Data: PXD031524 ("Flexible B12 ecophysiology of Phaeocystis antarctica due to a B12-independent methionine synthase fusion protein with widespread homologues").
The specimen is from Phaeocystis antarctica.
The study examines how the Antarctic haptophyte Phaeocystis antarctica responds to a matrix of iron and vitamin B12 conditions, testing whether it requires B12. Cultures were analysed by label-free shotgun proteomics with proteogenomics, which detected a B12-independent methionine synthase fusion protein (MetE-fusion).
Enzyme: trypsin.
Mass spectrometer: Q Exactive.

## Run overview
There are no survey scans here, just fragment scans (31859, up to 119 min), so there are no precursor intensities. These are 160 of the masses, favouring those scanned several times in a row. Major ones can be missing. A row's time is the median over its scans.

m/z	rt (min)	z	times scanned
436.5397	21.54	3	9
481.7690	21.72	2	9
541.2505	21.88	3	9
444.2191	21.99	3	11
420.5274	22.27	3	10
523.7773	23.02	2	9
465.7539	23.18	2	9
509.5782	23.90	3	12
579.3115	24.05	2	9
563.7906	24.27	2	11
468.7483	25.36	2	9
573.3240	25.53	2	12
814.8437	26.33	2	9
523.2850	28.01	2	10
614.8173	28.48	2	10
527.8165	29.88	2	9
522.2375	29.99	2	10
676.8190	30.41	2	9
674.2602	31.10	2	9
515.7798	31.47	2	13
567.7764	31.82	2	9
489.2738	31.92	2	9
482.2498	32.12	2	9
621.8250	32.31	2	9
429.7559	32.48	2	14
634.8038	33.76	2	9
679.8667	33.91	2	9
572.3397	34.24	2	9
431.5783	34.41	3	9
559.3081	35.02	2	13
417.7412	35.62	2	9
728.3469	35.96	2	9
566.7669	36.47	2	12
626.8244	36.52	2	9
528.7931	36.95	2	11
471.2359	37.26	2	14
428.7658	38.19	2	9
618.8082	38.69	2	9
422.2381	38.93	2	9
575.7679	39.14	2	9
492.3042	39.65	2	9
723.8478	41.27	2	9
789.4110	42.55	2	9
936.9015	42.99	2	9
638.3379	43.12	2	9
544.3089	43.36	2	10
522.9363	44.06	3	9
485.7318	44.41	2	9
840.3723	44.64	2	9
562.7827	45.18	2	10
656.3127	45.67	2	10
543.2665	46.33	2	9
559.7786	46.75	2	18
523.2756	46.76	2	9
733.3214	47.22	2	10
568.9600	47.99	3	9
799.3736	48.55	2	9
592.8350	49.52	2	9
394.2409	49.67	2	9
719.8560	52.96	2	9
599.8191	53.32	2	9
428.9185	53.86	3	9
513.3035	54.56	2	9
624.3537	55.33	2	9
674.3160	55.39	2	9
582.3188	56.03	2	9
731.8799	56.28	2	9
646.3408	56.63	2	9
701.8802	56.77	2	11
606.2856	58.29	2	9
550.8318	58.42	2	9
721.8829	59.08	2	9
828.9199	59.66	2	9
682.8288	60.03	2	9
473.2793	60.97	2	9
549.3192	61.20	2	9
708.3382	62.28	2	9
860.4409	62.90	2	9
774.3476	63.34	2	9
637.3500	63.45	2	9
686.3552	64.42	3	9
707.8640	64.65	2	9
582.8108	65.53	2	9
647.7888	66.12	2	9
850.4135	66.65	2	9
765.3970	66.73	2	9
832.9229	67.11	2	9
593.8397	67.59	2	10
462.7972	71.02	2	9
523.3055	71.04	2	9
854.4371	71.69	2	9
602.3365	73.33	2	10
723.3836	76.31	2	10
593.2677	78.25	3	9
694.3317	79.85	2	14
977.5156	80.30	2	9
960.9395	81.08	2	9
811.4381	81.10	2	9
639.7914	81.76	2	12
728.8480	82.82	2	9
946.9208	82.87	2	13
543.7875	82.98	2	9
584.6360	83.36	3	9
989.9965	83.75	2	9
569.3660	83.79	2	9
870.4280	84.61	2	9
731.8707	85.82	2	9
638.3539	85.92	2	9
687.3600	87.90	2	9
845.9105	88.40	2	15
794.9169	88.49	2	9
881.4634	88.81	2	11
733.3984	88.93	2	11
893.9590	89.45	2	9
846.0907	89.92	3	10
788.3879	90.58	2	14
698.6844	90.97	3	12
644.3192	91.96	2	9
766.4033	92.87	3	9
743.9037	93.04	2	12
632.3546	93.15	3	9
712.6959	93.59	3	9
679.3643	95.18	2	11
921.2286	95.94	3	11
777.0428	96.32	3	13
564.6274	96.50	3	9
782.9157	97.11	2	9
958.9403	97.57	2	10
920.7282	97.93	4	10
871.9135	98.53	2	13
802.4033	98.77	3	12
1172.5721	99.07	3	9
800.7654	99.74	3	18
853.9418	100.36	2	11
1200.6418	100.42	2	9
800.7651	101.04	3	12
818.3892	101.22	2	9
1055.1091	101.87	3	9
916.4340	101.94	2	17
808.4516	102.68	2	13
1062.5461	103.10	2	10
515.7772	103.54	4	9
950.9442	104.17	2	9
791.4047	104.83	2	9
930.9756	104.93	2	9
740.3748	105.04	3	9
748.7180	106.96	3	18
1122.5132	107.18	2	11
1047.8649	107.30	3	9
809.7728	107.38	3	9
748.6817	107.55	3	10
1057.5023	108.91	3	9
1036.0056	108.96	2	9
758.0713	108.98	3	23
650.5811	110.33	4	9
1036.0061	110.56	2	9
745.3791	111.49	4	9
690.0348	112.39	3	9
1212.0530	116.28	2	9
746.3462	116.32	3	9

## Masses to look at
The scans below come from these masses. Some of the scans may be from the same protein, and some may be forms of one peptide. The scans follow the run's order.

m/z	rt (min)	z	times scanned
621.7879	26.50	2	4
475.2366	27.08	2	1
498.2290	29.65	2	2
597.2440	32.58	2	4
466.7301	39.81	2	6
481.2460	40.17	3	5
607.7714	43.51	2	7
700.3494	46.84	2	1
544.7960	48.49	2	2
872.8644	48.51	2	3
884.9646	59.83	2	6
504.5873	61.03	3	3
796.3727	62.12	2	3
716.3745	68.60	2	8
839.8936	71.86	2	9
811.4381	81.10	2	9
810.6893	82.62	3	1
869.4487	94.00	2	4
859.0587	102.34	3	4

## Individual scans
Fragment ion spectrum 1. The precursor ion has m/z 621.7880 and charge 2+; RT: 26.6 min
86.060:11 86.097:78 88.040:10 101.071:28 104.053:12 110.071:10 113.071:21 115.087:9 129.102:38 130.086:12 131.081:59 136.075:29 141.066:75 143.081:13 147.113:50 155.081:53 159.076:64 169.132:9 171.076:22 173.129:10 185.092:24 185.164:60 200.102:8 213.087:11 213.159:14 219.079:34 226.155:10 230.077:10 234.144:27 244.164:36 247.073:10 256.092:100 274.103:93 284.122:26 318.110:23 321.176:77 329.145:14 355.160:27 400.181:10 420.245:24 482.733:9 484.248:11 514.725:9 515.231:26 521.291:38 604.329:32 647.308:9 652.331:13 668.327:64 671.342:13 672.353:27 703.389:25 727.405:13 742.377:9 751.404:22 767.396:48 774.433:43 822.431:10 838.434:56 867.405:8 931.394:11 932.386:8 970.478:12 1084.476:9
Assignment: GTDMAVM(+15.99)TVSSK (near certain)
Protein: Sulfate adenylyltransferase (PANT1444_LOCUS11596, A0A7S0HQS1)
Matched peaks: y1 at 147.113 | y2 at 234.144 | y3 at 321.176 | y4 at 420.245 | y5 at 521.291 | y6 at 668.327 | y7 at 767.396 | y8 at 838.434 | b2 at 159.076 | b3 at 274.103 | y1-H2O at 129.102 | y1-NH3 at 130.086 | y6-CH4SO at 604.329 | y8-CH4SO at 774.433 | b2-H2O at 141.066 | b3-H2O at 256.092 | a2 at 131.081 | int. DM-CO at 219.079 | int. DM at 247.073 | int. DMA at 318.110 | imm(D) at 88.040 | imm(M) at 104.053

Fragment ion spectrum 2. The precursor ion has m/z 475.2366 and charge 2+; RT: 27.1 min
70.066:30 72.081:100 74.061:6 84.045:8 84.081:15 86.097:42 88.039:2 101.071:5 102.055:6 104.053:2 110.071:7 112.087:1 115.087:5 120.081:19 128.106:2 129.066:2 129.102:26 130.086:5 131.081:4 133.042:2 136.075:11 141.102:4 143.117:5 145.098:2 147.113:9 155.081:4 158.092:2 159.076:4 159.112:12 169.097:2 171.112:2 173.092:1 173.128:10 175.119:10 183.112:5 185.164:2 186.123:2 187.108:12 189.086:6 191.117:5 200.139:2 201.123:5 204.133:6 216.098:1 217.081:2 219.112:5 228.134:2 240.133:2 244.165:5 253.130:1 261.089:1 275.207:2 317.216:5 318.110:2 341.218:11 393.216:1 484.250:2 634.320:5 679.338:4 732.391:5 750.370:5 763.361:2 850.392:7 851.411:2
Assignment: VSEGMEIGK (near certain)
Protein: Phosphoglycerate kinase (PANT1444_LOCUS7627, A0A7S0HHM6)
Matched peaks: y1 at 147.113 | y2 at 204.133 | y3 at 317.216 | y6 at 634.320 | y7 at 763.361 | y8 at 850.392 | b2 at 187.108 | y1-H2O at 129.102 | y1-NH3 at 130.086 | y2-H2O at 186.123 | b2-H2O at 169.097 | a2 at 159.112 | int. IG-CO at 143.117 | int. IG at 171.112 | int. SE-CO at 189.086 | int. SE at 217.081 | int. ME at 261.089 | int. EGM at 318.110 | imm(V) at 72.081 | imm(E-H2O) at 84.045 | imm(K-NH3) at 84.081 | imm(L/I) at 86.097 | imm(E) at 102.055 | imm(M) at 104.053

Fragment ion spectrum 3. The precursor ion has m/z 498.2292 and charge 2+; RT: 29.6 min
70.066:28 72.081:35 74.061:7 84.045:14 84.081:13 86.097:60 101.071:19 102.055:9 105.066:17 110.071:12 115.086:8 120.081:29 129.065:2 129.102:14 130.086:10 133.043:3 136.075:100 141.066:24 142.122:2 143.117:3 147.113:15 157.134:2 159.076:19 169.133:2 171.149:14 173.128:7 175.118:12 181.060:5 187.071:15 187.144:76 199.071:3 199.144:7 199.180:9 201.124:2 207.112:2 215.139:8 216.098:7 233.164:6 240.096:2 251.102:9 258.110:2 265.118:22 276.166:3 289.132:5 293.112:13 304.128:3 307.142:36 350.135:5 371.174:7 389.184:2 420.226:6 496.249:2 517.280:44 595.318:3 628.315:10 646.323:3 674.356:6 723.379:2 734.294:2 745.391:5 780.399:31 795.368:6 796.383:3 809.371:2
Assignment: ADYEPLC(+57.02)K (near certain)
Protein: Histidine kinase/HSP90-like ATPase domain-containing protein (PANT1444_LOCUS2762, A0A6T7NR60)
Matched peaks: y1 at 147.113 | y2 at 307.142 | y3 at 420.226 | y4 at 517.280 | y5 at 646.323 | b2 at 187.071 | b3 at 350.135 | y1-H2O at 129.102 | y1-NH3 at 130.086 | y2-H2O at 289.132 | y5-H2O at 628.315 | a2 at 159.076 | int. YE-CO at 265.118 | int. YE at 293.112 | int. PLC(+57.02) at 371.174 | imm(P) at 70.066 | imm(E-H2O) at 84.045 | imm(K-NH3) at 84.081 | imm(L/I) at 86.097 | imm(E) at 102.055 | imm(C(cam)) at 133.043 | imm(Y) at 136.075

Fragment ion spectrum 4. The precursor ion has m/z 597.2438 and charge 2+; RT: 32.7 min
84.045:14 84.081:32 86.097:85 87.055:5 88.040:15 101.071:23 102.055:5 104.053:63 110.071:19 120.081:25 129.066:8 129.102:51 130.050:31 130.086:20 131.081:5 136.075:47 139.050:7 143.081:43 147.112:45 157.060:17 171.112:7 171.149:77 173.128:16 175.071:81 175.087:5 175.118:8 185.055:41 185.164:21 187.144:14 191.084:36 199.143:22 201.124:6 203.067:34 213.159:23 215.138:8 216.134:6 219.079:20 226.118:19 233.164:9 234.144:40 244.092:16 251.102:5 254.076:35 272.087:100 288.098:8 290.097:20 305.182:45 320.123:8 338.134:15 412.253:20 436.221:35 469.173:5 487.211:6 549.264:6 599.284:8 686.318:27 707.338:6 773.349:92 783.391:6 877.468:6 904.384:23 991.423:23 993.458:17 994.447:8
Assignment: DSSMSSYMASK (near certain)
Protein: Histidine kinase/HSP90-like ATPase domain-containing protein (PANT1444_LOCUS2762, A0A6T7NR60)
Matched peaks: y1 at 147.112 | y2 at 234.144 | y3 at 305.182 | y4 at 436.221 | y5 at 599.284 | y6 at 686.318 | y7 at 773.349 | y8 at 904.384 | y9 at 991.423 | b2 at 203.067 | b3 at 290.097 | y1-H2O at 129.102 | y1-NH3 at 130.086 | y2-H2O at 216.134 | y9-H2O²⁺ at 487.211 | b2-H2O at 185.055 | b3-H2O at 272.087 | a1 at 88.040 | a2 at 175.071 | int. SM-CO at 191.084 | int. SM at 219.079 | int. SY at 251.102 | int. SSY-H2O at 320.123 | int. SSY at 338.134 | int. MSSY at 469.173 | imm(K-NH3) at 84.081 | imm(M) at 104.053 | imm(Y) at 136.075

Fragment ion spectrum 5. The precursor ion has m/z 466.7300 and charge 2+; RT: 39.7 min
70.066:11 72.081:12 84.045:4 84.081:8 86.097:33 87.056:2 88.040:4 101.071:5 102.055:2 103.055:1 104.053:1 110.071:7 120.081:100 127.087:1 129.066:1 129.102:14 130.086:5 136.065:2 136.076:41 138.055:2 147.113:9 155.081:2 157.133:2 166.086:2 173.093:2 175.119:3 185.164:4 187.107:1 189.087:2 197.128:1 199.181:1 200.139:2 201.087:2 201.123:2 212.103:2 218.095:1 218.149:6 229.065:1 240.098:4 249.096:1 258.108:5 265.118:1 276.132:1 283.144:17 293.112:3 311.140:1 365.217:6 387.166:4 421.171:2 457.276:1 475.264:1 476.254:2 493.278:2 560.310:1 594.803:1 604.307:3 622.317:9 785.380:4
Assignment: FYEQFAK (near certain)
Protein: Histidine kinase/HSP90-like ATPase domain-containing protein (PANT1444_LOCUS2762, A0A6T7NR60)
Matched peaks: y1 at 147.113 | y2 at 218.149 | y3 at 365.217 | y4 at 493.278 | y5 at 622.317 | y6 at 785.380 | b2 at 311.140 | y1-H2O at 129.102 | y1-NH3 at 130.086 | y2-H2O at 200.139 | y2-NH3 at 201.123 | y4-H2O at 475.264 | y4-NH3 at 476.254 | y5-H2O at 604.307 | a2 at 283.144 | int. EQ-H2O at 240.098 | int. EQ at 258.108 | int. YE-CO at 265.118 | int. QF at 276.132 | int. YE at 293.112 | int. YEQ at 421.171 | imm(E-H2O) at 84.045 | imm(K-NH3) at 84.081 | imm(Q) at 101.071 | imm(E) at 102.055 | imm(F) at 120.081 | imm(Y) at 136.076

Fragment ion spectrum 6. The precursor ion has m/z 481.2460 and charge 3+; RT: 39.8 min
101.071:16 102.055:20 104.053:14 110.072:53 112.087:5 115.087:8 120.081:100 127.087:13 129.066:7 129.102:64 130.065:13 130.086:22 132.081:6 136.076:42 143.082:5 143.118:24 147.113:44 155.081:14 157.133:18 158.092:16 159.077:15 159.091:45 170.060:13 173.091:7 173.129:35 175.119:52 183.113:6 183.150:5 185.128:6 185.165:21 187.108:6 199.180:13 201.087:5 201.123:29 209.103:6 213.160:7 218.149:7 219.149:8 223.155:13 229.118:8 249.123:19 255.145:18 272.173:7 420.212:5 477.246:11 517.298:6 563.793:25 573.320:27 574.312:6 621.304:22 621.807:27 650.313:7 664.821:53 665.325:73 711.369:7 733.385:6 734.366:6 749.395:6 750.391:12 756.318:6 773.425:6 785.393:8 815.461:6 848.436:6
Assignment: ISDANRPDIGMPR (near certain)
Protein: AMP-dependent synthetase/ligase domain-containing protein (PANT1444_LOCUS4078, A0A7S0E7J9)
Matched peaks: y1 at 175.119 | y2 at 272.173 | y5 at 573.320 | y7 at 785.393 | y10²⁺ at 563.793 | y11²⁺ at 621.304 | y12²⁺ at 664.821 | b2 at 201.123 | y1-NH3 at 158.092 | y2-NH3 at 255.145 | b2-H2O at 183.113 | a2 at 173.129 | imm(M) at 104.053 | imm(R-NH3) at 112.087 | y11²⁺ iso1 at 621.807 | y12²⁺ iso1 at 665.325

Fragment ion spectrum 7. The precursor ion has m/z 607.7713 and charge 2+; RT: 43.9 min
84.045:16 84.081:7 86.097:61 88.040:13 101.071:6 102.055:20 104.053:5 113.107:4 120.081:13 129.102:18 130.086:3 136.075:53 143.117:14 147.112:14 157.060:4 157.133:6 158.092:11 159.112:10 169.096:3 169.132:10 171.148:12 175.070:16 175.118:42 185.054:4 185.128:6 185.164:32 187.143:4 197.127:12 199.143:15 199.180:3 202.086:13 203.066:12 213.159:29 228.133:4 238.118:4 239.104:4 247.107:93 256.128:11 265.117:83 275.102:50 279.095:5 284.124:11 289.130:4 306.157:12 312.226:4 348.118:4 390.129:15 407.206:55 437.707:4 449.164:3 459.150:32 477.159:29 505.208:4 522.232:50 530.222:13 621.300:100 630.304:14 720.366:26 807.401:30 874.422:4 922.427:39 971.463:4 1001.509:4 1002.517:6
Assignment: EYDSVVDTMR (near certain)
Protein: Sulfate adenylyltransferase (PANT1444_LOCUS11596, A0A7S0HQS1)
Matched peaks: y1 at 175.118 | y2 at 306.157 | y3 at 407.206 | y4 at 522.232 | y5 at 621.300 | y6 at 720.366 | y7 at 807.401 | y8 at 922.427 | y1-NH3 at 158.092 | y2-NH3 at 289.130 | y4-NH3 at 505.208 | b2-H2O at 275.102 | b3-H2O at 390.129 | b4-H2O at 477.159 | a1 at 102.055 | a2 at 265.117 | int. VV-CO at 171.148 | int. DS-CO at 175.070 | int. DS-H2O at 185.054 | int. VV at 199.143 | int. DS at 203.066 | int. YD at 279.095 | imm(E-H2O) at 84.045 | imm(D) at 88.040 | imm(M) at 104.053 | imm(Y) at 136.075

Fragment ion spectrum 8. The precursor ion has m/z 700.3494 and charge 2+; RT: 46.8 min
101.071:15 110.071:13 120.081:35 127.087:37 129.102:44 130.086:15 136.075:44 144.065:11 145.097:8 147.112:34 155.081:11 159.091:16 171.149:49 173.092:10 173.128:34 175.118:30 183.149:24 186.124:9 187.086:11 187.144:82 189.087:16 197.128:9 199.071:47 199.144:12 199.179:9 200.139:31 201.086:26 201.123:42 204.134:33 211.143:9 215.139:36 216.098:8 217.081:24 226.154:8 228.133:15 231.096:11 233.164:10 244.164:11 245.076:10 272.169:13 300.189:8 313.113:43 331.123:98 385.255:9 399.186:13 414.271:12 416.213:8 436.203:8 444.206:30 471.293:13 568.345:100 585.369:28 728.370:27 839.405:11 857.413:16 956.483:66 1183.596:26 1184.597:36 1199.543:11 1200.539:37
Assignment: DTNIVEC(+57.02)PGPLGK (near certain)
Protein: Chloroplast light harvesting protein (PANT1444_LOCUS8751, A0A7S0EKQ4)
Matched peaks: y1 at 147.112 | y2 at 204.134 | y4 at 414.271 | y5 at 471.293 | y6 at 568.345 | y7 at 728.370 | y8 at 857.413 | y9 at 956.483 | y11 at 1183.596 | b2 at 217.081 | b3 at 331.123 | b4 at 444.206 | y1-H2O at 129.102 | y1-NH3 at 130.086 | y2-H2O at 186.124 | y3-NH3 at 300.189 | y8-H2O at 839.405 | b2-H2O at 199.071 | b3-H2O at 313.113 | a2 at 189.087 | a4 at 416.213 | int. PG-CO at 127.087 | int. PG at 155.081 | int. PL-CO at 183.149 | int. NI-CO at 200.139 | int. PL at 211.143 | int. TN at 216.098 | int. NI at 228.133 | y11 iso1 at 1184.597

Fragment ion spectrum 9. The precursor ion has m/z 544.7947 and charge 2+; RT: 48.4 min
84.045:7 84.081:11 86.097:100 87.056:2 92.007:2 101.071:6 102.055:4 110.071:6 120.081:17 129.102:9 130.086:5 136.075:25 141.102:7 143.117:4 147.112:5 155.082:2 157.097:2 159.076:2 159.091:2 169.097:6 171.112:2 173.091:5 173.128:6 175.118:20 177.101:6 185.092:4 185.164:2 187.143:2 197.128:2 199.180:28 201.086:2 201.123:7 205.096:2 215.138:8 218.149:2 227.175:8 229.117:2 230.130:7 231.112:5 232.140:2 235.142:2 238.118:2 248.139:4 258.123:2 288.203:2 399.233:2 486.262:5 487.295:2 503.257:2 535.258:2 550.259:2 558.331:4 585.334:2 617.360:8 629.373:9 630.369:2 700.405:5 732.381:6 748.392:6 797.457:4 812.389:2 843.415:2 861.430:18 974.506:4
Assignment: GFSPAAAAQLR (near certain)
Protein: Phosphotransferase (PANT1444_LOCUS8954, A0A7S0ELF7)
Matched peaks: y1 at 175.118 | y2 at 288.203 | y4 at 487.295 | y5 at 558.331 | y6 at 629.373 | y7 at 700.405 | y8 at 797.457 | y8²⁺ at 399.233 | b2 at 205.096 | a2 at 177.101 | imm(Q-NH3) at 84.045 | imm(L/I) at 86.097 | imm(Q) at 101.071 | imm(F) at 120.081

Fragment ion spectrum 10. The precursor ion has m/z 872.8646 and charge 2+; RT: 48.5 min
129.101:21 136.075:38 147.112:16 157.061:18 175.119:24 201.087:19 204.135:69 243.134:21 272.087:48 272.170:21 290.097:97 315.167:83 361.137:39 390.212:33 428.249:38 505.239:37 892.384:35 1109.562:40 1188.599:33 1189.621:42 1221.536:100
Assignment: SSDAYGSNAC(+57.02)NLDWGK (near certain)
Protein: Uncharacterized protein (PANT1444_LOCUS1826, A0A6T7NBC0)
Matched peaks: y1 at 147.112 | y2 at 204.135 | y3 at 390.212 | y4 at 505.239 | y7 at 892.384 | y11 at 1221.536 | b3 at 290.097 | b4 at 361.137 | y1-H2O at 129.101 | b2-H2O at 157.061 | b3-H2O at 272.087 | imm(Y) at 136.075

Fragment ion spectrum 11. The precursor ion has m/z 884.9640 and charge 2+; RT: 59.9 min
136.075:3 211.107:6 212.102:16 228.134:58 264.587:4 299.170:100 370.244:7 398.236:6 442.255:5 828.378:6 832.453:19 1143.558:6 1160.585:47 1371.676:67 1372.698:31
Assignment: VQAVPNPGSSPEFAQLK (very likely)
Protein: Chloroplast light harvesting protein (PANT1444_LOCUS8751, A0A7S0EKQ4)
Matched peaks: y7 at 832.453 | y11 at 1160.585 | y13 at 1371.676 | b2 at 228.134 | b3 at 299.170 | b4 at 398.236 | y3-H2O at 370.244 | y4-NH3 at 442.255 | y11-NH3 at 1143.558 | b2-NH3 at 211.107 | int. PN at 212.102

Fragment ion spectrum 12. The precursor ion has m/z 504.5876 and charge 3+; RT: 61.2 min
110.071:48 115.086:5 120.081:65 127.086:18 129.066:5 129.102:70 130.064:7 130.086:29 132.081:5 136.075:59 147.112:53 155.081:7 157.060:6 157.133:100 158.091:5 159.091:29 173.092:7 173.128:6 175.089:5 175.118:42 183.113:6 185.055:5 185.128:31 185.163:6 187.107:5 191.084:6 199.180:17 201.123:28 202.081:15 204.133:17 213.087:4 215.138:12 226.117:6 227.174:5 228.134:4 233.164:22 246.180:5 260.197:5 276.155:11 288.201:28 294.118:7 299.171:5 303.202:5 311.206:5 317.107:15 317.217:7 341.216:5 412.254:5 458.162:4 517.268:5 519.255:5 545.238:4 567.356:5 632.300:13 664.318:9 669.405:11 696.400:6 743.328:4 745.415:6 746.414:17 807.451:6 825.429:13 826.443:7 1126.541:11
Assignment: ALSNDWEEHLAVK (near certain)
Protein: Histidine kinase/HSP90-like ATPase domain-containing protein (PANT1444_LOCUS2762, A0A6T7NR60)
Matched peaks: y1 at 147.112 | y2 at 246.180 | y3 at 317.217 | y5 at 567.356 | y6 at 696.400 | y9 at 1126.541 | y11²⁺ at 664.318 | b2 at 185.128 | y1-H2O at 129.102 | y1-NH3 at 130.086 | a2 at 157.133 | int. SND at 317.107 | imm(H) at 110.071 | imm(W) at 159.091

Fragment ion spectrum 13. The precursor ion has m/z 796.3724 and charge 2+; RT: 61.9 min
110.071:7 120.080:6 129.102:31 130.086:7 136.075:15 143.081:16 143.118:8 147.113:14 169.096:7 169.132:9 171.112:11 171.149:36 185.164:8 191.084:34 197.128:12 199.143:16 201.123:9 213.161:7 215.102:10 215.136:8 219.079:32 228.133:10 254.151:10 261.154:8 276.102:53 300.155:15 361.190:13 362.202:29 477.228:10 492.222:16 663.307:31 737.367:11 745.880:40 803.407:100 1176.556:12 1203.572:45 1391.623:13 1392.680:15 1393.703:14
Assignment: SMGLGEDVPTLC(+57.02)ANK (near certain)
Protein: AMP-dependent synthetase/ligase domain-containing protein (PANT1444_LOCUS4078, A0A7S0E7J9)
Matched peaks: y1 at 147.113 | y2 at 261.154 | y4 at 492.222 | y7 at 803.407 | y11 at 1203.572 | b2 at 219.079 | b3 at 276.102 | y1-H2O at 129.102 | y1-NH3 at 130.086 | a2 at 191.084 | int. GL-CO at 143.118 | int. VP-CO at 169.132 | int. GL at 171.112 | int. VP at 197.128 | int. DV at 215.102 | int. TL at 215.136 | int. GLG at 228.133 | int. LGE at 300.155

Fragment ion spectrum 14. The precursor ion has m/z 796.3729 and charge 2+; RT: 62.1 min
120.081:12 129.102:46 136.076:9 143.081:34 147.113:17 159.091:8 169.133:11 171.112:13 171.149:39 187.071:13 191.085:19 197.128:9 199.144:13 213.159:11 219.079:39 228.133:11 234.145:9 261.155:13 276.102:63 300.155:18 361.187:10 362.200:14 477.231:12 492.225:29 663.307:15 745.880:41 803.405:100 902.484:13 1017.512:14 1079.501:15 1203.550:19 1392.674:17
The same precursor as scan 13 and at about the same time. The peaks in common include that scan's b2, b3, y1, y2, y4, y7 and y11.
Assignment: SMGLGEDVPTLC(+57.02)ANK (near certain)
Protein: AMP-dependent synthetase/ligase domain-containing protein (PANT1444_LOCUS4078, A0A7S0E7J9)
Matched peaks: y1 at 147.113 | y2 at 261.155 | y4 at 492.225 | y7 at 803.405 | y8 at 902.484 | y9 at 1017.512 | y11 at 1203.550 | b2 at 219.079 | b3 at 276.102 | y1-H2O at 129.102 | a2 at 191.085 | int. VP-CO at 169.133 | int. GL at 171.112 | int. GE at 187.071 | int. VP at 197.128 | int. GLG at 228.133 | int. LGE at 300.155

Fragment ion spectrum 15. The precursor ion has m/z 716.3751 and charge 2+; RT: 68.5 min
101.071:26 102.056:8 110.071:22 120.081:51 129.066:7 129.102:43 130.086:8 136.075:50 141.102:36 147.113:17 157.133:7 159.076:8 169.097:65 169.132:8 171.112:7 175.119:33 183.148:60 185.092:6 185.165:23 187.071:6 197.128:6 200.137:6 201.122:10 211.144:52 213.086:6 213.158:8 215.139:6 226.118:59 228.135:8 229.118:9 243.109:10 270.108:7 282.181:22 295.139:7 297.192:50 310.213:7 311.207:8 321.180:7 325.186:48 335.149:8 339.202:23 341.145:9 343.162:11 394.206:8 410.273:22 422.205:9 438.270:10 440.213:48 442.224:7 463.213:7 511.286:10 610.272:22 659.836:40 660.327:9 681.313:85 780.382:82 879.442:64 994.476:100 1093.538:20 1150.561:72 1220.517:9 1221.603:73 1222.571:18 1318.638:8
Assignment: LPAGVDVVAFQC(+57.02)R (near certain)
Protein: Sulfate adenylyltransferase (PANT1444_LOCUS11596, A0A7S0HQS1)
Matched peaks: y1 at 175.119 | y2 at 335.149 | y4 at 610.272 | y5 at 681.313 | y6 at 780.382 | y7 at 879.442 | y8 at 994.476 | y9 at 1093.538 | y10 at 1150.561 | y11 at 1221.603 | y12²⁺ at 659.836 | b2 at 211.144 | b3 at 282.181 | b4 at 339.202 | b5 at 438.270 | a2 at 183.148 | a4 at 311.207 | a5 at 410.273 | int. AG at 129.066 | int. PA-CO at 141.102 | int. PA at 169.097 | int. VA at 171.112 | int. PAG at 226.118 | int. AGV at 228.135 | int. PAGV at 325.186 | int. AGVD at 343.162 | int. PAGVD at 440.213 | imm(Q) at 101.071 | imm(F) at 120.081

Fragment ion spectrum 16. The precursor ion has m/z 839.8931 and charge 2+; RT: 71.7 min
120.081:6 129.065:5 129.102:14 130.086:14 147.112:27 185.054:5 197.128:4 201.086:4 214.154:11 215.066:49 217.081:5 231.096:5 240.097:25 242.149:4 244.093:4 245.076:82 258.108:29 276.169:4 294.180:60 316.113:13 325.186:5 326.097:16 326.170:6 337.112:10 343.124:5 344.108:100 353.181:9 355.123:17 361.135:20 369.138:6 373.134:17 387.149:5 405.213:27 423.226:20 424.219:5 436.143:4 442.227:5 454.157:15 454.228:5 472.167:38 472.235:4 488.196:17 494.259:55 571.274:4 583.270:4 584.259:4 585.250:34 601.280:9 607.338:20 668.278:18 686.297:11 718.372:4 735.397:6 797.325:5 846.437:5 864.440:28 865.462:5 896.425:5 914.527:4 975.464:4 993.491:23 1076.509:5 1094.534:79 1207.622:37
Assignment: (+42.01)-GDEQLTEEQIAEFK (near certain)
Protein: Calmodulin (PANT1444_LOCUS8027, A0A7S0HL05)
Matched peaks: y1 at 147.112 | y2 at 294.180 | y3 at 423.226 | y4 at 494.259 | y5 at 607.338 | y6 at 735.397 | y7 at 864.440 | y8 at 993.491 | y9 at 1094.534 | y10 at 1207.622 | b2 at 215.066 | b3 at 344.108 | b4 at 472.167 | b5 at 585.250 | b6 at 686.297 | y1-H2O at 129.102 | y1-NH3 at 130.086 | y2-H2O at 276.169 | y3-H2O at 405.213 | y6-NH3 at 718.372 | y7-H2O at 846.437 | b3-H2O at 326.097 | b4-H2O at 454.157 | b7-H2O at 797.325 | a3 at 316.113 | int. AE at 201.086 | int. QL-CO at 214.154 | int. DE-CO at 217.081 | int. TE at 231.096 | int. EQ-H2O at 240.097 | int. QL at 242.149 | int. DE at 245.076 | int. EQ at 258.108 | int. DEQ-H2O at 355.123 | int. EEQ-H2O at 369.138 | int. DEQ at 373.134 | int. EEQ at 387.149 | int. EQIA at 442.227 | int. EQLT at 472.235 | int. TEEQ at 488.196 | imm(F) at 120.081

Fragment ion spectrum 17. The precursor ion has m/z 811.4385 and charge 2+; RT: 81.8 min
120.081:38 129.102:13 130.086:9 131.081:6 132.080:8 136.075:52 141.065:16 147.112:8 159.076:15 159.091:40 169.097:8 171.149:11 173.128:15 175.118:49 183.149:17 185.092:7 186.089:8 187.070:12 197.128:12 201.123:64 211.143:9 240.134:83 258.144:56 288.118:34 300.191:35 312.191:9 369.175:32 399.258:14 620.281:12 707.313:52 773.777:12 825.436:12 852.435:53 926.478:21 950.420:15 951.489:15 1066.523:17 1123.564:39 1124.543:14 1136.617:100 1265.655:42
Assignment: TVVVVGDVPGFYVNR selected as M+1 (very likely)
Protein: enoyl-CoA hydratase (PANT1444_LOCUS7094, A0A7S0ED77)
Matched peaks: y1 at 175.118 | y7 at 852.435 | y8 at 951.489 | y9 at 1066.523 | y10 at 1123.564 | b2 at 201.123 | b3 at 300.191 | b4 at 399.258 | a2 at 173.128 | int. GDVP at 369.175 | imm(F) at 120.081 | imm(Y) at 136.075

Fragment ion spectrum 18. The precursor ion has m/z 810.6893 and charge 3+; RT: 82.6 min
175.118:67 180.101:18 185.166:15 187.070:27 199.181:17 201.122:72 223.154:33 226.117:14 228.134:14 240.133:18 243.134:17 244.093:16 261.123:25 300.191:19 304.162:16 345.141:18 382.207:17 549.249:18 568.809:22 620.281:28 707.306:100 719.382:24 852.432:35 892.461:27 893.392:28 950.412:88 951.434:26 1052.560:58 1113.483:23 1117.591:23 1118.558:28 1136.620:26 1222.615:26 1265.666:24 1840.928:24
Assignment: LTDAPC(+57.02)C(+57.02)LVTGEYGWSANMER (very likely)
Protein: Histidine kinase/HSP90-like ATPase domain-containing protein (PANT1444_LOCUS2762, A0A6T7NR60)
Matched peaks: y1 at 175.118 | y2 at 304.162 | y4 at 549.249 | y5 at 620.281 | y6 at 707.306 | y7 at 893.392 | y8 at 950.412 | y9 at 1113.483

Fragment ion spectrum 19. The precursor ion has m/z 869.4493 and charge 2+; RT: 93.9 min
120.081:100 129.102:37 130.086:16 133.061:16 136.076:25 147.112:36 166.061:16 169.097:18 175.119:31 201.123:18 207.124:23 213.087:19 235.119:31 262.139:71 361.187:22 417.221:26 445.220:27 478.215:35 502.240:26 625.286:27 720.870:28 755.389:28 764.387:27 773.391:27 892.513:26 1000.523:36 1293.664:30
Assignment: (-17.03)-QVPHGGTLINLFSEDK (very likely)
Protein: Sulfate adenylyltransferase (PANT1444_LOCUS11596, A0A7S0HQS1)
Matched peaks: y1 at 147.112 | y2 at 262.139 | y4 at 478.215 | y5 at 625.286 | y12 at 1293.664 | y14²⁺ at 764.387 | b4 at 445.220 | b5 at 502.240 | b8 at 773.391 | b10 at 1000.523 | y1-H2O at 129.102 | y1-NH3 at 130.086 | b8-H2O at 755.389 | a4 at 417.221 | int. PH-CO at 207.124 | int. PH at 235.119 | imm(F) at 120.081

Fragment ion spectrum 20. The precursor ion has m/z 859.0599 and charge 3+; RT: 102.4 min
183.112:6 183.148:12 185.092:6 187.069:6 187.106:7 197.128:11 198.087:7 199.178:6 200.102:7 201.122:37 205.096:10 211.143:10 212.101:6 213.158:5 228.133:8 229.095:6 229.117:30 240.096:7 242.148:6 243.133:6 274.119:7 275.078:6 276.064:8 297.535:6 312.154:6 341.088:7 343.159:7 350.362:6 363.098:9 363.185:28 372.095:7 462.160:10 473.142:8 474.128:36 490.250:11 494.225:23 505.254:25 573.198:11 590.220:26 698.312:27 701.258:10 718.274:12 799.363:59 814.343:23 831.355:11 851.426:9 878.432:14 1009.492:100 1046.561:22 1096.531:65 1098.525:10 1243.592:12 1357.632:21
Assignment: QSC(+57.02)DVQLLC(+57.02)NGGFSPLTGFMSEK (near certain)
Protein: Sulfate adenylyltransferase (PANT1444_LOCUS11596, A0A7S0HQS1)
Matched peaks: y3 at 363.185 | y4 at 494.225 | y6 at 698.312 | y7 at 799.363 | y9 at 1009.492 | y9²⁺ at 505.254 | y10 at 1096.531 | y11 at 1243.592 | y13 at 1357.632 | b5 at 590.220 | b6 at 718.274 | b7 at 831.355 | b2-H2O at 198.087 | b4-H2O at 473.142 | b4-NH3 at 474.128 | b5-NH3 at 573.198 | b6-NH3 at 701.258 | b7-NH3 at 814.343 | int. PL-CO at 183.148 | int. SP at 185.092 | int. GF at 205.096 | int. PL at 211.143 | int. VQ at 228.133 | int. QL at 242.148 | int. LC(+57.02) at 274.119 | int. C(+57.02)N at 275.078 | int. C(+57.02)D at 276.064 | int. DVQ at 343.159 | int. SC(+57.02)DV at 462.160

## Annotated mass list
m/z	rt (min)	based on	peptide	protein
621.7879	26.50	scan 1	GTDMAVM(+15.99)TVSSK	Sulfate adenylyltransferase (A0A7S0HQS1)
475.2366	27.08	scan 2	VSEGMEIGK	Phosphoglycerate kinase (A0A7S0HHM6)
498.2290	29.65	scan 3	ADYEPLC(+57.02)K	Histidine kinase/HSP90-like ATPase domain-containing protein (A0A6T7NR60)
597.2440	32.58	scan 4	DSSMSSYMASK	Histidine kinase/HSP90-like ATPase domain-containing protein (A0A6T7NR60)
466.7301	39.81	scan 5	FYEQFAK	Histidine kinase/HSP90-like ATPase domain-containing protein (A0A6T7NR60)
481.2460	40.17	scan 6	ISDANRPDIGMPR	AMP-dependent synthetase/ligase domain-containing protein (A0A7S0E7J9)
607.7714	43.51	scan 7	EYDSVVDTMR	Sulfate adenylyltransferase (A0A7S0HQS1)
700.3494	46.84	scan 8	DTNIVEC(+57.02)PGPLGK	Chloroplast light harvesting protein (A0A7S0EKQ4)
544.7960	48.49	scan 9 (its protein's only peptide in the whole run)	GFSPAAAAQLR	Phosphotransferase (A0A7S0ELF7) (rests on one peptide)
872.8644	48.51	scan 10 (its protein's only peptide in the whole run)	SSDAYGSNAC(+57.02)NLDWGK	Uncharacterized protein (A0A6T7NBC0) (rests on one peptide)
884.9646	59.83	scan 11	VQAVPNPGSSPEFAQLK	Chloroplast light harvesting protein (A0A7S0EKQ4)
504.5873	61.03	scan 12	ALSNDWEEHLAVK	Histidine kinase/HSP90-like ATPase domain-containing protein (A0A6T7NR60)
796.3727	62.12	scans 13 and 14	SMGLGEDVPTLC(+57.02)ANK	AMP-dependent synthetase/ligase domain-containing protein (A0A7S0E7J9)
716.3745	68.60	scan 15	LPAGVDVVAFQC(+57.02)R	Sulfate adenylyltransferase (A0A7S0HQS1)
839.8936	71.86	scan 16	(+42.01)-GDEQLTEEQIAEFK	Calmodulin (A0A7S0HL05)
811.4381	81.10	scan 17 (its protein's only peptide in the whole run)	TVVVVGDVPGFYVNR selected as M+1	enoyl-CoA hydratase (A0A7S0ED77) (rests on one peptide)
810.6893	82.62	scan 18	LTDAPC(+57.02)C(+57.02)LVTGEYGWSANMER	Histidine kinase/HSP90-like ATPase domain-containing protein (A0A6T7NR60)
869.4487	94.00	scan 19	(-17.03)-QVPHGGTLINLFSEDK	Sulfate adenylyltransferase (A0A7S0HQS1)
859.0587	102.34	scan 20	QSC(+57.02)DVQLLC(+57.02)NGGFSPLTGFMSEK	Sulfate adenylyltransferase (A0A7S0HQS1)

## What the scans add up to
- Scans 1, 7, 15, 19 and 20: 5 peptides of Sulfate adenylyltransferase (PANT1444_LOCUS11596, A0A7S0HQS1). These scans cover residues 37-52, 69-101, 133-144 and 205-217 of its 230 residues.
- Scans 3, 4, 5, 12 and 18: 5 peptides of Histidine kinase/HSP90-like ATPase domain-containing protein (PANT1444_LOCUS2762, A0A6T7NR60). These scans cover residues 294-306, 417-423, 546-553, 572-592 and 601-611 of its 707 residues.
- Scans 6, 13 and 14: 2 peptides of AMP-dependent synthetase/ligase domain-containing protein (PANT1444_LOCUS4078, A0A7S0E7J9). These scans cover residues 116-128 and 249-263 of its 329 residues.
- Scans 8 and 11: 2 peptides of Chloroplast light harvesting protein (PANT1444_LOCUS8751, A0A7S0EKQ4). These scans cover residues 28-57 of its 280 residues.